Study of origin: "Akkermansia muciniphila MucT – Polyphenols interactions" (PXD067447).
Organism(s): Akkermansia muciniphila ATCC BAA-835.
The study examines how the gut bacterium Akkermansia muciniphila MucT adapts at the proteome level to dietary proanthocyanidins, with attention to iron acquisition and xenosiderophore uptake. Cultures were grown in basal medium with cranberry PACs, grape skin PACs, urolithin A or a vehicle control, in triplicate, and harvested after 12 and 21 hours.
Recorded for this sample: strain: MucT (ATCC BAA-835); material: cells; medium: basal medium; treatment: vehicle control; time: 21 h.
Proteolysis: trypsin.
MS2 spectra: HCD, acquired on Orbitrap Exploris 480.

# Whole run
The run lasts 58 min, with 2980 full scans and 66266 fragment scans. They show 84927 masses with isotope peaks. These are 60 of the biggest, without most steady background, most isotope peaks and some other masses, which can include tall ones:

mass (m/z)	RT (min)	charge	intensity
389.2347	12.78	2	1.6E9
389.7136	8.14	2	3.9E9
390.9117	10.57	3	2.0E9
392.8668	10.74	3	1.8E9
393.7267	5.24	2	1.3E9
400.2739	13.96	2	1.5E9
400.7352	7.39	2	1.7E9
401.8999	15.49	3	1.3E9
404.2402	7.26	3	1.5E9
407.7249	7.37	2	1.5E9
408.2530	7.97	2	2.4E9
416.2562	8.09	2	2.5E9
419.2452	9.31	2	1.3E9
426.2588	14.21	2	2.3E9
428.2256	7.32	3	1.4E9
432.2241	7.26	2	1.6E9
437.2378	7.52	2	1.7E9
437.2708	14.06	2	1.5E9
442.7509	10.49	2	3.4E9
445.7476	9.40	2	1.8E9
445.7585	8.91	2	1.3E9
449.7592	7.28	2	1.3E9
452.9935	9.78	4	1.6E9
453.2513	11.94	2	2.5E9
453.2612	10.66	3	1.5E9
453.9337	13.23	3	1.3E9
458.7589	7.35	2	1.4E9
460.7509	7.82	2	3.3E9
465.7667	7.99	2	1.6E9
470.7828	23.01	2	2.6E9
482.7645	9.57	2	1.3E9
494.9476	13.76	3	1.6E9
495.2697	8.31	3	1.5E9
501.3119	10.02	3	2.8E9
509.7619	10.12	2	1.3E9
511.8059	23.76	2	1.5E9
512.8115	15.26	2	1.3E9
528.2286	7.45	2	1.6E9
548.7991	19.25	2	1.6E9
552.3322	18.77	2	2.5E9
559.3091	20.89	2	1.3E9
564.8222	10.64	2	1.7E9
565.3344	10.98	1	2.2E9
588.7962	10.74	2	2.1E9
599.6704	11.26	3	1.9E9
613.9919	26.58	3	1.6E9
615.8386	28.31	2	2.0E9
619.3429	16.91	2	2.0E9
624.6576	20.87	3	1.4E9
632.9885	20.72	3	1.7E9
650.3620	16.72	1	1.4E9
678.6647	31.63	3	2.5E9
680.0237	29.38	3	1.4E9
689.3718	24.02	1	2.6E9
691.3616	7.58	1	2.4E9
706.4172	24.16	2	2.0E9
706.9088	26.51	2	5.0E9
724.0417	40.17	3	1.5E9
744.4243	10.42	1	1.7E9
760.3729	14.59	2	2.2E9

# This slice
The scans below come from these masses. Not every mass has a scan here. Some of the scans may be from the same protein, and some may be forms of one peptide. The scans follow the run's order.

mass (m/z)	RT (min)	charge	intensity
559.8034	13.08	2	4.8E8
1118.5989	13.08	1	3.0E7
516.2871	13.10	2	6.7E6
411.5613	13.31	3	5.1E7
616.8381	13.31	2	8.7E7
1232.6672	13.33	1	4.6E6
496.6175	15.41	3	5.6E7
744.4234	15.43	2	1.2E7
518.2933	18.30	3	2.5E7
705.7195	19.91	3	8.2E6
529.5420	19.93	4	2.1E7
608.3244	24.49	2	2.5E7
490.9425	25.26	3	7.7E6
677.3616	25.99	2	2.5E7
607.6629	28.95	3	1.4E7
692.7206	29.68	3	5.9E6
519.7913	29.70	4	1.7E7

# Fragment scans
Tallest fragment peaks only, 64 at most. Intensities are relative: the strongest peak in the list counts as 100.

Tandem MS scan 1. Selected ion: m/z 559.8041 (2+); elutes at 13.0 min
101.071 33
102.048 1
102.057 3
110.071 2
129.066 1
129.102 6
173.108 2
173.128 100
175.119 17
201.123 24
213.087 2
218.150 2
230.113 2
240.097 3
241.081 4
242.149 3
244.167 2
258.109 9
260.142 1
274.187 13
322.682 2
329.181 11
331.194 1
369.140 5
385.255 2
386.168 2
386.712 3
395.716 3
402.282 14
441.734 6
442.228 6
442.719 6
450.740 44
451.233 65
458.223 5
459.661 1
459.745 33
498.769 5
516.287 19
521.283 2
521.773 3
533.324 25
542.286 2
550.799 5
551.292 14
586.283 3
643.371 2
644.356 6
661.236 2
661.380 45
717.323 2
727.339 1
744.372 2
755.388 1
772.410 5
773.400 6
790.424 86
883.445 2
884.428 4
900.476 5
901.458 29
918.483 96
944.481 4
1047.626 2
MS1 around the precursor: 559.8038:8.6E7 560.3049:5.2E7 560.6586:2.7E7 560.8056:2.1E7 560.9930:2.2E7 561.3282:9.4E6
Matched peaks: 175.119: y1+, 274.187: y2+, 402.282: y3+, 533.324: y4+, 661.380: y5+, 331.194: y5++, 790.424: y6+, 395.716: y6++, 918.483: y7+, 459.745: y7++, 516.287: y8++, 201.123: b2+, 329.181: b3+, 458.223: b4+, 586.283: b5+, 717.323: b6+, 944.481: b8+, 385.255: y3-NH3+, 644.356: y5-NH3+, 322.682: y5-NH3++, 772.410: y6-H2O+, 773.400: y6-NH3+, 386.712: y6-H2O++, 900.476: y7-H2O+, 901.458: y7-NH3+, 450.740: y7-H2O++, 451.233: y7-NH3++, 173.128: a2+, 550.799: precursor-H2O++, 551.292: precursor-NH3++, 230.113: QE-CO internal, 240.097: QE-H2O internal, 242.149: LQ internal, 258.109: QE internal, 260.142: MK internal, 386.168: QEQ internal, 101.071: Imm-Q
Possible sequences:
- SLQEQMKVR, very high, 99%
Protein: Outer membrane chaperone Skp (OmpH) (Amuc_0405, B2UND1)

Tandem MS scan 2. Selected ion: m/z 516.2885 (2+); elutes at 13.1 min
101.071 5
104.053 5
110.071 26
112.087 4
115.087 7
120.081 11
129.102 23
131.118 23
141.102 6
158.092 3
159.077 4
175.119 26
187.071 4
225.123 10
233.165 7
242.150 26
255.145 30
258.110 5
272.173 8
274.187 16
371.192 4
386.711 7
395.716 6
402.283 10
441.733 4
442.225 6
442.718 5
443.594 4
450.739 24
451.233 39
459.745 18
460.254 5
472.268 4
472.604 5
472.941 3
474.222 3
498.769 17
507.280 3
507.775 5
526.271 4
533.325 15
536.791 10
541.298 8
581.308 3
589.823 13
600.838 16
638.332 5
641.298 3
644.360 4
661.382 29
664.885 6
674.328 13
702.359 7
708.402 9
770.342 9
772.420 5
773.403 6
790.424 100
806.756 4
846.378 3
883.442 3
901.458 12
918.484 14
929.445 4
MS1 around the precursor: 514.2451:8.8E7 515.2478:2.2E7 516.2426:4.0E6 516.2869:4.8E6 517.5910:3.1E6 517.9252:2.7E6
Against scan 1, this peptide measures about 87.03 Da lighter. The two peak together, so the shorter may have broken off the longer in the ion source. The peaks in common include that scan's y2+, y3+, y4+, y5+, y6+, y6++, y7+ and y7++. Shifted by that mass: that scan's b3+ to 242.150 (b2+ here), b4+ to 371.192 (b3+ here).
Matched peaks: 175.119: y1+, 274.187: y2+, 402.283: y3+, 533.325: y4+, 661.382: y5+, 790.424: y6+, 395.716: y6++, 918.484: y7+, 459.745: y7++, 242.150: b2+, 371.192: b3+, 158.092: y1-NH3+, 644.360: y5-NH3+, 772.420: y6-H2O+, 773.403: y6-NH3+, 386.711: y6-H2O++, 901.458: y7-NH3+, 450.739: y7-H2O++, 451.233: y7-NH3++, 225.123: b2-NH3+, 507.280: precursor-H2O++, 507.775: precursor-NH3++, 258.110: QE internal, 101.071: Imm-Q, 104.053: Imm-M, 112.087: Imm-R-NH3
Possible sequences:
- LQEQMKVR, very high, 99%
Protein: Outer membrane chaperone Skp (OmpH) (Amuc_0405, B2UND1)

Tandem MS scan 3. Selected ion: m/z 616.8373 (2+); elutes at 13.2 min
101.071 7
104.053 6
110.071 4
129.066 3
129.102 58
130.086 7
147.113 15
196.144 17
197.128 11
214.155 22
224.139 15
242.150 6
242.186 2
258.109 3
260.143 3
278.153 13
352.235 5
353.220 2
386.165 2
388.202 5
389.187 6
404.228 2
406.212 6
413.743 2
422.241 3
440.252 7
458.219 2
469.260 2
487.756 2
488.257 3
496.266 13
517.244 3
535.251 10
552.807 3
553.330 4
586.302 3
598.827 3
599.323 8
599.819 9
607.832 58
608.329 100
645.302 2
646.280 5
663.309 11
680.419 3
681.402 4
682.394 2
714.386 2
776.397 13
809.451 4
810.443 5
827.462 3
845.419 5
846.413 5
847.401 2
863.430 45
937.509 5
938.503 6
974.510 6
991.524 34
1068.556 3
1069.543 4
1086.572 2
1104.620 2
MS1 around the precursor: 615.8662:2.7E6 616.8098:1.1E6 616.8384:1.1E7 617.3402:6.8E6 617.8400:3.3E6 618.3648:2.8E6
Matched peaks: 147.113: y1+, 278.153: y2+, 406.212: y3+, 535.251: y4+, 663.309: y5+, 776.397: y6+, 863.430: y7+, 991.524: y8+, 496.266: y8++, 552.807: y9++, 242.150: b2+, 827.462: b7+, 129.102: y1-H2O+, 130.086: y1-NH3+, 260.143: y2-H2O+, 388.202: y3-H2O+, 389.187: y3-NH3+, 517.244: y4-H2O+, 645.302: y5-H2O+, 646.280: y5-NH3+, 845.419: y7-H2O+, 487.756: y8-NH3++, 224.139: b2-H2O+, 352.235: b3-H2O+, 353.220: b3-NH3+, 440.252: b4-NH3+, 553.330: b5-NH3+, 809.451: b7-H2O+, 810.443: b7-NH3+, 937.509: b8-H2O+, 938.503: b8-NH3+, 469.260: b8-H2O++, 1068.556: b9-H2O+, 1069.543: b9-NH3+, 101.071: a1+, 214.155: a2+, 607.832: precursor-H2O++, 608.329: precursor-NH3++, 242.186: LK internal, 258.109: QE internal, 386.165: QEQ internal, 104.053: Imm-M, 488.257: y8-NH3++ isotope
Possible sequences:
- QLKSLQEQMK, very high, 99%
Protein: Outer membrane chaperone Skp (OmpH) (Amuc_0405, B2UND1)

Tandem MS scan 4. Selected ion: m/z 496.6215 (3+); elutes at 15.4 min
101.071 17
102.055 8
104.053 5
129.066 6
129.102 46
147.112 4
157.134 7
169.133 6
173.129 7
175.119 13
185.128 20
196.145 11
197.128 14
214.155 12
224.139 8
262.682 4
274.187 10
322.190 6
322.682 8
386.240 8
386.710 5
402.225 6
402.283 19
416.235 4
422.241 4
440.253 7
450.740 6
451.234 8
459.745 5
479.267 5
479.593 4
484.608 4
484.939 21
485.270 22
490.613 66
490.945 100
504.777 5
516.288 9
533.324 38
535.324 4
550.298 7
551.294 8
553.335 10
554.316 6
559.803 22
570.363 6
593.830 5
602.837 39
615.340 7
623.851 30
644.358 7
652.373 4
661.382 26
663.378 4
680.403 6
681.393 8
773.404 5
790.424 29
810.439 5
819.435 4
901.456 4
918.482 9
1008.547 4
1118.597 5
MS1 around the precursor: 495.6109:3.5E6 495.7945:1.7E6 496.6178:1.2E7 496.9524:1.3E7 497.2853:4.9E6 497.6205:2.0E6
Relative to scan 3, the neutral mass is about 255.18 Da heavier. Shifted by that mass: that scan's y2+ to 533.324 (y4+ here), y3+ to 661.382 (y5+ here), y4+ to 790.424 (y6+ here), y5+ to 918.482 (y7+ here), y7+ to 1118.597 (y9+ here).
Matched peaks: 175.119: y1+, 274.187: y2+, 402.283: y3+, 533.324: y4+, 661.382: y5+, 790.424: y6+, 918.482: y7+, 459.745: y7++, 516.288: y8++, 1118.597: y9+, 559.803: y9++, 623.851: y10++, 416.235: y10+++, 570.363: b5+, 644.358: y5-NH3+, 322.682: y5-NH3++, 773.404: y6-NH3+, 386.710: y6-H2O++, 901.456: y7-NH3+, 450.740: y7-H2O++, 451.234: y7-NH3++, 551.294: y9-NH3++, 615.340: y10-NH3++, 224.139: b2-H2O+, 440.253: b4-NH3+, 553.335: b5-NH3+, 681.393: b6-NH3+, 810.439: b7-NH3+, 101.071: a1+, 214.155: a2+, 490.613: precursor-H2O+++, 490.945: precursor-NH3+++, 102.055: Imm-E, 104.053: Imm-M
Possible sequences:
- QLKSLQEQMKVR, high, 90%
Protein: Outer membrane chaperone Skp (OmpH) (Amuc_0405, B2UND1)

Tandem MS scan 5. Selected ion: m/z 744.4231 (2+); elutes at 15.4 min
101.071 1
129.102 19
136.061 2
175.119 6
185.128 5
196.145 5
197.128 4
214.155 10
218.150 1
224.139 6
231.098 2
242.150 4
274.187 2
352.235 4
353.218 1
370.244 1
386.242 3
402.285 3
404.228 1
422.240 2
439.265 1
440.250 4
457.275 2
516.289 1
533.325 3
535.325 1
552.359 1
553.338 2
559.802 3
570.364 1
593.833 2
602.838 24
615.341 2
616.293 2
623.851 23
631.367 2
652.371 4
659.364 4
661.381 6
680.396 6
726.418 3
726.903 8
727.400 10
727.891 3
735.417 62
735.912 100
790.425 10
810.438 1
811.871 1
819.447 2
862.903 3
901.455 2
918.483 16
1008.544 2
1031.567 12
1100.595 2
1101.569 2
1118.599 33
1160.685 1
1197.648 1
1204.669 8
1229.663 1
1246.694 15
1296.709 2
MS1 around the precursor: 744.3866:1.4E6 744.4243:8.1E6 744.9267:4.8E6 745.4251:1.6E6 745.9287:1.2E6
The same neutral mass as scan 4, at another charge and at about the same time. Recurring here: scan 4's y4+, y5+, y6+, y7+, y8++, y9+, y9++ and y10++.
Matched peaks: 175.119: y1+, 274.187: y2+, 402.285: y3+, 533.325: y4+, 661.381: y5+, 790.425: y6+, 918.483: y7+, 1031.567: y8+, 516.289: y8++, 1118.599: y9+, 559.802: y9++, 1246.694: y10+, 623.851: y10++, 680.396: y11++, 242.150: b2+, 370.244: b3+, 457.275: b4+, 570.364: b5+, 901.455: y7-NH3+, 1100.595: y9-H2O+, 1101.569: y9-NH3+, 1229.663: y10-NH3+, 615.341: y10-NH3++, 224.139: b2-H2O+, 352.235: b3-H2O+, 353.218: b3-NH3+, 439.265: b4-H2O+, 440.250: b4-NH3+, 553.338: b5-NH3+, 810.438: b7-NH3+, 1296.709: b11-NH3+, 101.071: a1+, 214.155: a2+, 735.417: precursor-H2O++, 735.912: precursor-NH3++
Possible sequences:
- QLKSLQEQMKVR, very high, 99%
Protein: Outer membrane chaperone Skp (OmpH) (Amuc_0405, B2UND1)

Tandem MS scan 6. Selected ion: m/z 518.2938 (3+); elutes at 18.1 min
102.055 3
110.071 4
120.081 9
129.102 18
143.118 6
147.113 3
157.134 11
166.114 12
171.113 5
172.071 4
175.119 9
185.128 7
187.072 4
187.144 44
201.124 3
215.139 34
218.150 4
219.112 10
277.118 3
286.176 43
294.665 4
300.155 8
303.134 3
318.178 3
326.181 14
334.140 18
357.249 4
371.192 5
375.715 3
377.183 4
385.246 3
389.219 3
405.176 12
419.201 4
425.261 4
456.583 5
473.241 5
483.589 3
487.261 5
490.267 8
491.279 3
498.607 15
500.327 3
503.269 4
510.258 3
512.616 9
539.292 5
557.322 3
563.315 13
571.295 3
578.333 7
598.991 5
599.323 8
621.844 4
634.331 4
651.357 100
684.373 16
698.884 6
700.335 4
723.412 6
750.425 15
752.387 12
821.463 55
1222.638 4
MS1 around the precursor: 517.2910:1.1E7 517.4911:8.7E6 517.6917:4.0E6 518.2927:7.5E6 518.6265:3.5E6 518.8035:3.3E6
Matched peaks: nothing assigned
Possible sequences: unassigned

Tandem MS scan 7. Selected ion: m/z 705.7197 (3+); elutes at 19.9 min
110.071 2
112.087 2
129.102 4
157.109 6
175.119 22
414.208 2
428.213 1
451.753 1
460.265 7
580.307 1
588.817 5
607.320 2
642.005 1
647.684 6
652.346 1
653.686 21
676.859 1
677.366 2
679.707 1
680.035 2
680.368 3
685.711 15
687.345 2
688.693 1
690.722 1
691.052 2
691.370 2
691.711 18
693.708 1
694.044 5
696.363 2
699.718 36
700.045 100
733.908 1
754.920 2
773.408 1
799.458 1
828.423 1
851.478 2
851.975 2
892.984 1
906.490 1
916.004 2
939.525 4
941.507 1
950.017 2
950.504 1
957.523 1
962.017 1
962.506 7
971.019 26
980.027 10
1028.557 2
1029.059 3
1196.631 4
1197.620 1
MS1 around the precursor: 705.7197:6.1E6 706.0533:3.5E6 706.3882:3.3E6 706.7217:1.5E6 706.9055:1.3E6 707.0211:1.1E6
Matched peaks: 175.119: y1+, 607.320: y5+, 460.265: y7++, 588.817: y9++, 851.478: y14++, 916.004: y15++, 980.027: y16++, 653.686: y16+++, 414.208: b3+, 939.525: b8+, 1196.631: b10+, 676.859: b11++, 754.920: b12++, 906.490: b15++, 971.019: b16++, 157.109: y1-H2O+, 451.753: y7-NH3++, 580.307: y9-NH3++, 680.368: b6-NH3+, 962.017: b16-H2O++, 962.506: b16-NH3++, 699.718: precursor-H2O+++, 700.045: precursor-NH3+++, 112.087: Imm-R-NH3, 677.366: b11++ isotope, 851.975: y14++ isotope
Possible sequences:
- RQEVIALEQERRGFVER, very high, 99%
Protein: Outer membrane chaperone Skp (OmpH) (Amuc_0405, B2UND1)

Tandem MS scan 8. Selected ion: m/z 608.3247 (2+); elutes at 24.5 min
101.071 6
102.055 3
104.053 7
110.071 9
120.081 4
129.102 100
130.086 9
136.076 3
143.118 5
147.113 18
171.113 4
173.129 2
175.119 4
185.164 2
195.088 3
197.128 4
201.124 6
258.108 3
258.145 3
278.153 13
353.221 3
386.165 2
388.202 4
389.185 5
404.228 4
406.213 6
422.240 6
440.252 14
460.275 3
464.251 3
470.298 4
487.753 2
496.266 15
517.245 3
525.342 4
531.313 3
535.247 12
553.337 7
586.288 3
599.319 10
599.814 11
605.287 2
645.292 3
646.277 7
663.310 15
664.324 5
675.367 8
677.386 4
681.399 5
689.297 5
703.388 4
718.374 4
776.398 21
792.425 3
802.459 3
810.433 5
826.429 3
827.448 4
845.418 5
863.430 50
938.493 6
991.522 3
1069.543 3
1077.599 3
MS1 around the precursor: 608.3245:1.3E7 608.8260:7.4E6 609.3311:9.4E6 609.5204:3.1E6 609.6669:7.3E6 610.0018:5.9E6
Compared with scan 3, the neutral mass is about 17.03 Da lighter. Recurring here: that scan's y2+, y3+, y4+, y5+, y6+, y7+, y8+ and y8++. Moved by the same mass: that scan's b7+ to 810.433.
Matched peaks: 147.113: y1+, 278.153: y2+, 406.213: y3+, 535.247: y4+, 663.310: y5+, 776.398: y6+, 863.430: y7+, 991.522: y8+, 496.266: y8++, 353.221: b3+, 440.252: b4+, 553.337: b5+, 681.399: b6+, 810.433: b7+, 938.493: b8+, 1069.543: b9+, 129.102: y1-H2O+, 130.086: y1-NH3+, 388.202: y3-H2O+, 389.185: y3-NH3+, 517.245: y4-H2O+, 645.292: y5-H2O+, 646.277: y5-NH3+, 845.418: y7-H2O+, 487.753: y8-NH3++, 422.240: b4-H2O+, 792.425: b7-H2O+, 197.128: a2+, 525.342: a5+, 599.319: precursor-H2O++, 599.814: precursor-NH3++, 173.129: SL-CO internal, 201.124: SL internal, 258.108: QE internal, 386.165: QEQ internal, 101.071: Imm-Q, 102.055: Imm-E, 104.053: Imm-M
Possible sequences:
- [Gln->pyro-Glu]-QLKSLQEQMK, very high, 99%
Protein: Outer membrane chaperone Skp (OmpH) (Amuc_0405, B2UND1)

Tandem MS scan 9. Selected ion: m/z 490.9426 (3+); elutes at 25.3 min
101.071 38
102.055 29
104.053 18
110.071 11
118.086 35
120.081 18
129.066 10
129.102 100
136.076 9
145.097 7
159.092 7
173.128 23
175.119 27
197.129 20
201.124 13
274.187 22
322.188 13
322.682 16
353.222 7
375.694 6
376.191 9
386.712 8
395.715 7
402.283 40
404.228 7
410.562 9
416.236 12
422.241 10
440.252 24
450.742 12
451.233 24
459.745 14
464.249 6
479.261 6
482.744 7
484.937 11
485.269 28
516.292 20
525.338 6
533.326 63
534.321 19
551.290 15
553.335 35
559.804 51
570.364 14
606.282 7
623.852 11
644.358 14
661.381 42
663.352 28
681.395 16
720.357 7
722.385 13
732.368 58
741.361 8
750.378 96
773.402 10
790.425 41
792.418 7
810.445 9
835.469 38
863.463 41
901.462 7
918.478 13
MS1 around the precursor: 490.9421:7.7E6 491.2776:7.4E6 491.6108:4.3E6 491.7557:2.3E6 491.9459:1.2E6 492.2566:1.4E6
Against scan 5, this peptide measures about 17.03 Da lighter. Shared peaks include scan 5's y3+, y4+, y5+, y6+, y7+, y8++, y9++ and y10++. Moved by the same mass: scan 5's b3+ to 353.222, b4+ to 440.252, b5+ to 553.335.
Matched peaks: 175.119: y1+, 274.187: y2+, 402.283: y3+, 533.326: y4+, 661.381: y5+, 790.425: y6+, 395.715: y6++, 918.478: y7+, 459.745: y7++, 516.292: y8++, 559.804: y9++, 623.852: y10++, 416.236: y10+++, 353.222: b3+, 440.252: b4+, 553.335: b5+, 681.395: b6+, 810.445: b7+, 644.358: y5-NH3+, 322.682: y5-NH3++, 773.402: y6-NH3+, 386.712: y6-H2O++, 901.462: y7-NH3+, 450.742: y7-H2O++, 451.233: y7-NH3++, 551.290: y9-NH3++, 422.241: b4-H2O+, 792.418: b7-H2O+, 197.129: a2+, 525.338: a5+, 484.937: precursor-H2O+++, 485.269: precursor-NH3+++, 173.128: SL-CO internal, 201.124: SL internal, 101.071: Imm-Q, 102.055: Imm-E, 104.053: Imm-M
Possible sequences:
- [Gln->pyro-Glu]-QLKSLQEQMKVR, very high, 99%
Protein: Outer membrane chaperone Skp (OmpH) (Amuc_0405, B2UND1)

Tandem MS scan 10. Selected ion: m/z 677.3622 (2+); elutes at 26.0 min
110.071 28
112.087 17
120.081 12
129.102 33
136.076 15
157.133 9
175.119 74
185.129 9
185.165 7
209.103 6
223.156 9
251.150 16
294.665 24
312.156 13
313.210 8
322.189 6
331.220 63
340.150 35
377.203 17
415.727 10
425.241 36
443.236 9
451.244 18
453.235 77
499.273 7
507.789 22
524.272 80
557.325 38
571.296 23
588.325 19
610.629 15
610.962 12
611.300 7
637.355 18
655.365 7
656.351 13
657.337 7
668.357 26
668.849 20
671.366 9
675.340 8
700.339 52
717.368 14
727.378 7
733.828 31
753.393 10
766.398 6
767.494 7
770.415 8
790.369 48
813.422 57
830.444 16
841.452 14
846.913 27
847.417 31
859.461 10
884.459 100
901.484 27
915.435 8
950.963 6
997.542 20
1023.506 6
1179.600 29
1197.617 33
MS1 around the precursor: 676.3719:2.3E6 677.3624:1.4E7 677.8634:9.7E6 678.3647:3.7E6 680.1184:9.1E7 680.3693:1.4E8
Matched peaks: 175.119: y1+, 331.220: y2+, 588.325: y4+, 717.368: y5+, 830.444: y6+, 415.727: y6++, 901.484: y7+, 451.244: y7++, 507.789: y8++, 557.325: y9++, 340.150: b3+, 453.235: b4+, 524.272: b5+, 637.355: b6+, 766.398: b7+, 1023.506: b9+, 1179.600: b10+, 313.210: y2-H2O+, 443.236: y3-NH3+, 571.296: y4-NH3+, 700.339: y5-NH3+, 813.422: y6-NH3+, 884.459: y7-NH3+, 997.542: y8-NH3+, 499.273: y8-NH3++, 312.156: a3+, 425.241: a4+, 668.357: precursor-H2O++, 668.849: precursor-NH3++, 157.133: IA-CO internal, 185.129: IA internal, 112.087: Imm-R-NH3
Possible sequences:
- [Gln->pyro-Glu]-QEVIALEQERR, very high, 99%
Protein: Outer membrane chaperone Skp (OmpH) (Amuc_0405, B2UND1)

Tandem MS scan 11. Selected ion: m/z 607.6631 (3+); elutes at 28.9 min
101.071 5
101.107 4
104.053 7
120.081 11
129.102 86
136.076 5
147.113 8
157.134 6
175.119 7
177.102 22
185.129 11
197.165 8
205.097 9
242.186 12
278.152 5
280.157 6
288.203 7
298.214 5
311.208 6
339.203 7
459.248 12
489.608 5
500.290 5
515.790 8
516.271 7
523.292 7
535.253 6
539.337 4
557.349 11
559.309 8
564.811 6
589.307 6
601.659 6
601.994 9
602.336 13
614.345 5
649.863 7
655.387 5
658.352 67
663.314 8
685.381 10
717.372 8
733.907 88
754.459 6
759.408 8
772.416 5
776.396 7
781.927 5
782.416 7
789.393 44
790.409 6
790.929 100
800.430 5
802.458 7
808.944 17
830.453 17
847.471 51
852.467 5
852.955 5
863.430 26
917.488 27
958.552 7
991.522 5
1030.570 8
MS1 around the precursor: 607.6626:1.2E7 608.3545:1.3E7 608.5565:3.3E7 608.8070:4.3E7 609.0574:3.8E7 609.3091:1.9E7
Relative to scan 3, the neutral mass is about 588.31 Da heavier. The peaks in common include scan 3's y1+, y2+, y4+, y5+, y6+, y7+ and y8+. Moved by the same mass: that scan's b2+ to 830.453 (b7+ here).
Matched peaks: 147.113: y1+, 278.152: y2+, 535.253: y4+, 663.314: y5+, 776.396: y6+, 863.430: y7+, 991.522: y8+, 759.408: y12++, 808.944: y13++, 205.097: b2+, 589.307: b5+, 717.372: b6+, 830.453: b7+, 958.552: b8+, 523.292: b9++, 772.416: b13++, 129.102: y1-H2O+, 800.430: y13-NH3++, 177.102: a2+, 802.458: a7+, 601.659: precursor-H2O+++, 101.071: Imm-Q, 101.107: Imm-K, 104.053: Imm-M, 120.081: Imm-F, 601.994: precursor-H2O+++ isotope
Possible sequences:
- GFVERQLKSLQEQMK, very high, 99%
Protein: Outer membrane chaperone Skp (OmpH) (Amuc_0405, B2UND1)

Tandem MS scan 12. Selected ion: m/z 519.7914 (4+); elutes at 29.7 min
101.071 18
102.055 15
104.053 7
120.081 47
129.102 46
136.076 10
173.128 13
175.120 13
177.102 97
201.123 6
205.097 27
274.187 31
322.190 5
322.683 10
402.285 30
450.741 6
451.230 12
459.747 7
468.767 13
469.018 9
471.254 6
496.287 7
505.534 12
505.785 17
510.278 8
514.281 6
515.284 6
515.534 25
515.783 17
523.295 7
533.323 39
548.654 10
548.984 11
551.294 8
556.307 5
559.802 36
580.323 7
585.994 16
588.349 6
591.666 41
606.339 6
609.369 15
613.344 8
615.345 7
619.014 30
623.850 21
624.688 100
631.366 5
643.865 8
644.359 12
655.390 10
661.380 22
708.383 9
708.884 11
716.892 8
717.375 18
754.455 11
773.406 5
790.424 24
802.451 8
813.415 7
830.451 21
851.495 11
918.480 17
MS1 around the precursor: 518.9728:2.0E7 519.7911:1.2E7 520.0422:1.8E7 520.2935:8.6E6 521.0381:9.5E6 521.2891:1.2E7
Against scan 11, the neutral mass is about 255.17 Da heavier. Shared peaks include that scan's b2+, b6+, b7+ and b9++. Shifted by that mass: that scan's y1+ to 402.285 (y3+ here), y2+ to 533.323 (y4+ here), y4+ to 790.424 (y6+ here), y5+ to 918.480 (y7+ here).
Matched peaks: 175.120: y1+, 274.187: y2+, 402.285: y3+, 533.323: y4+, 661.380: y5+, 790.424: y6+, 918.480: y7+, 459.747: y7++, 559.802: y9++, 623.850: y10++, 548.654: y13+++, 591.666: y14+++, 624.688: y15+++, 468.767: y15++++, 505.534: y16++++, 205.097: b2+, 717.375: b6+, 830.451: b7+, 523.295: b9++, 643.865: b11++, 708.383: b12++, 515.284: b13+++, 644.359: y5-NH3+, 322.683: y5-NH3++, 773.406: y6-NH3+, 450.741: y7-H2O++, 451.230: y7-NH3++, 551.294: y9-NH3++, 615.345: y10-NH3++, 813.415: b7-NH3+, 514.281: b9-H2O++, 177.102: a2+, 515.534: precursor-NH3++++, 173.128: SL-CO internal, 201.123: SL internal, 101.071: Imm-Q, 102.055: Imm-E, 104.053: Imm-M, 120.081: Imm-F, 469.018: y15++++ isotope, 505.785: y16++++ isotope, 515.783: precursor-NH3++++ isotope, 548.984: y13+++ isotope, 708.884: b12++ isotope
Possible sequences:
- GFVERQLKSLQEQMKVR, very high, 99%
Protein: Outer membrane chaperone Skp (OmpH) (Amuc_0405, B2UND1)
Probably mixed in: RPELLLELAVKGM[Oxidation]VPHTR [z=4] - 496.287: b4+, 510.278: y4+, 609.369: b5+, 851.495: b7+

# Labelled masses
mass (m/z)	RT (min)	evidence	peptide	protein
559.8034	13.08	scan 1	SLQEQMKVR	Outer membrane chaperone Skp (OmpH) (B2UND1)
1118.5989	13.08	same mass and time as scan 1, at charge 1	SLQEQMKVR	Outer membrane chaperone Skp (OmpH) (B2UND1)
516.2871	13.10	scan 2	LQEQMKVR	Outer membrane chaperone Skp (OmpH) (B2UND1)
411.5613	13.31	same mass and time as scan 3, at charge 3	QLKSLQEQMK	Outer membrane chaperone Skp (OmpH) (B2UND1)
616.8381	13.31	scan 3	QLKSLQEQMK	Outer membrane chaperone Skp (OmpH) (B2UND1)
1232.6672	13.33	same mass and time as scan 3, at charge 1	QLKSLQEQMK	Outer membrane chaperone Skp (OmpH) (B2UND1)
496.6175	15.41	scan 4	QLKSLQEQMKVR	Outer membrane chaperone Skp (OmpH) (B2UND1)
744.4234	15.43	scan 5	QLKSLQEQMKVR	Outer membrane chaperone Skp (OmpH) (B2UND1)
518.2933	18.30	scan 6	unassigned	-
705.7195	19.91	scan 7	RQEVIALEQERRGFVER	Outer membrane chaperone Skp (OmpH) (B2UND1)
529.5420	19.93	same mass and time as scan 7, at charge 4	RQEVIALEQERRGFVER	Outer membrane chaperone Skp (OmpH) (B2UND1)
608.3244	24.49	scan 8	[Gln->pyro-Glu]-QLKSLQEQMK	Outer membrane chaperone Skp (OmpH) (B2UND1)
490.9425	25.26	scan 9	[Gln->pyro-Glu]-QLKSLQEQMKVR	Outer membrane chaperone Skp (OmpH) (B2UND1)
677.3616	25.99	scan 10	[Gln->pyro-Glu]-QEVIALEQERR	Outer membrane chaperone Skp (OmpH) (B2UND1)
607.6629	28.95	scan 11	GFVERQLKSLQEQMK	Outer membrane chaperone Skp (OmpH) (B2UND1)
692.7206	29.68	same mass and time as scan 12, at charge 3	GFVERQLKSLQEQMKVR	Outer membrane chaperone Skp (OmpH) (B2UND1)
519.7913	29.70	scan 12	GFVERQLKSLQEQMKVR	Outer membrane chaperone Skp (OmpH) (B2UND1)

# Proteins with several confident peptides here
- Scans 1, 2, 3, 4, 5, 7, 8, 9, 10, 11 and 12: 8 peptides of Outer membrane chaperone Skp (OmpH) (Amuc_0405, B2UND1). These scans cover residues 101-129 of its 211 residues.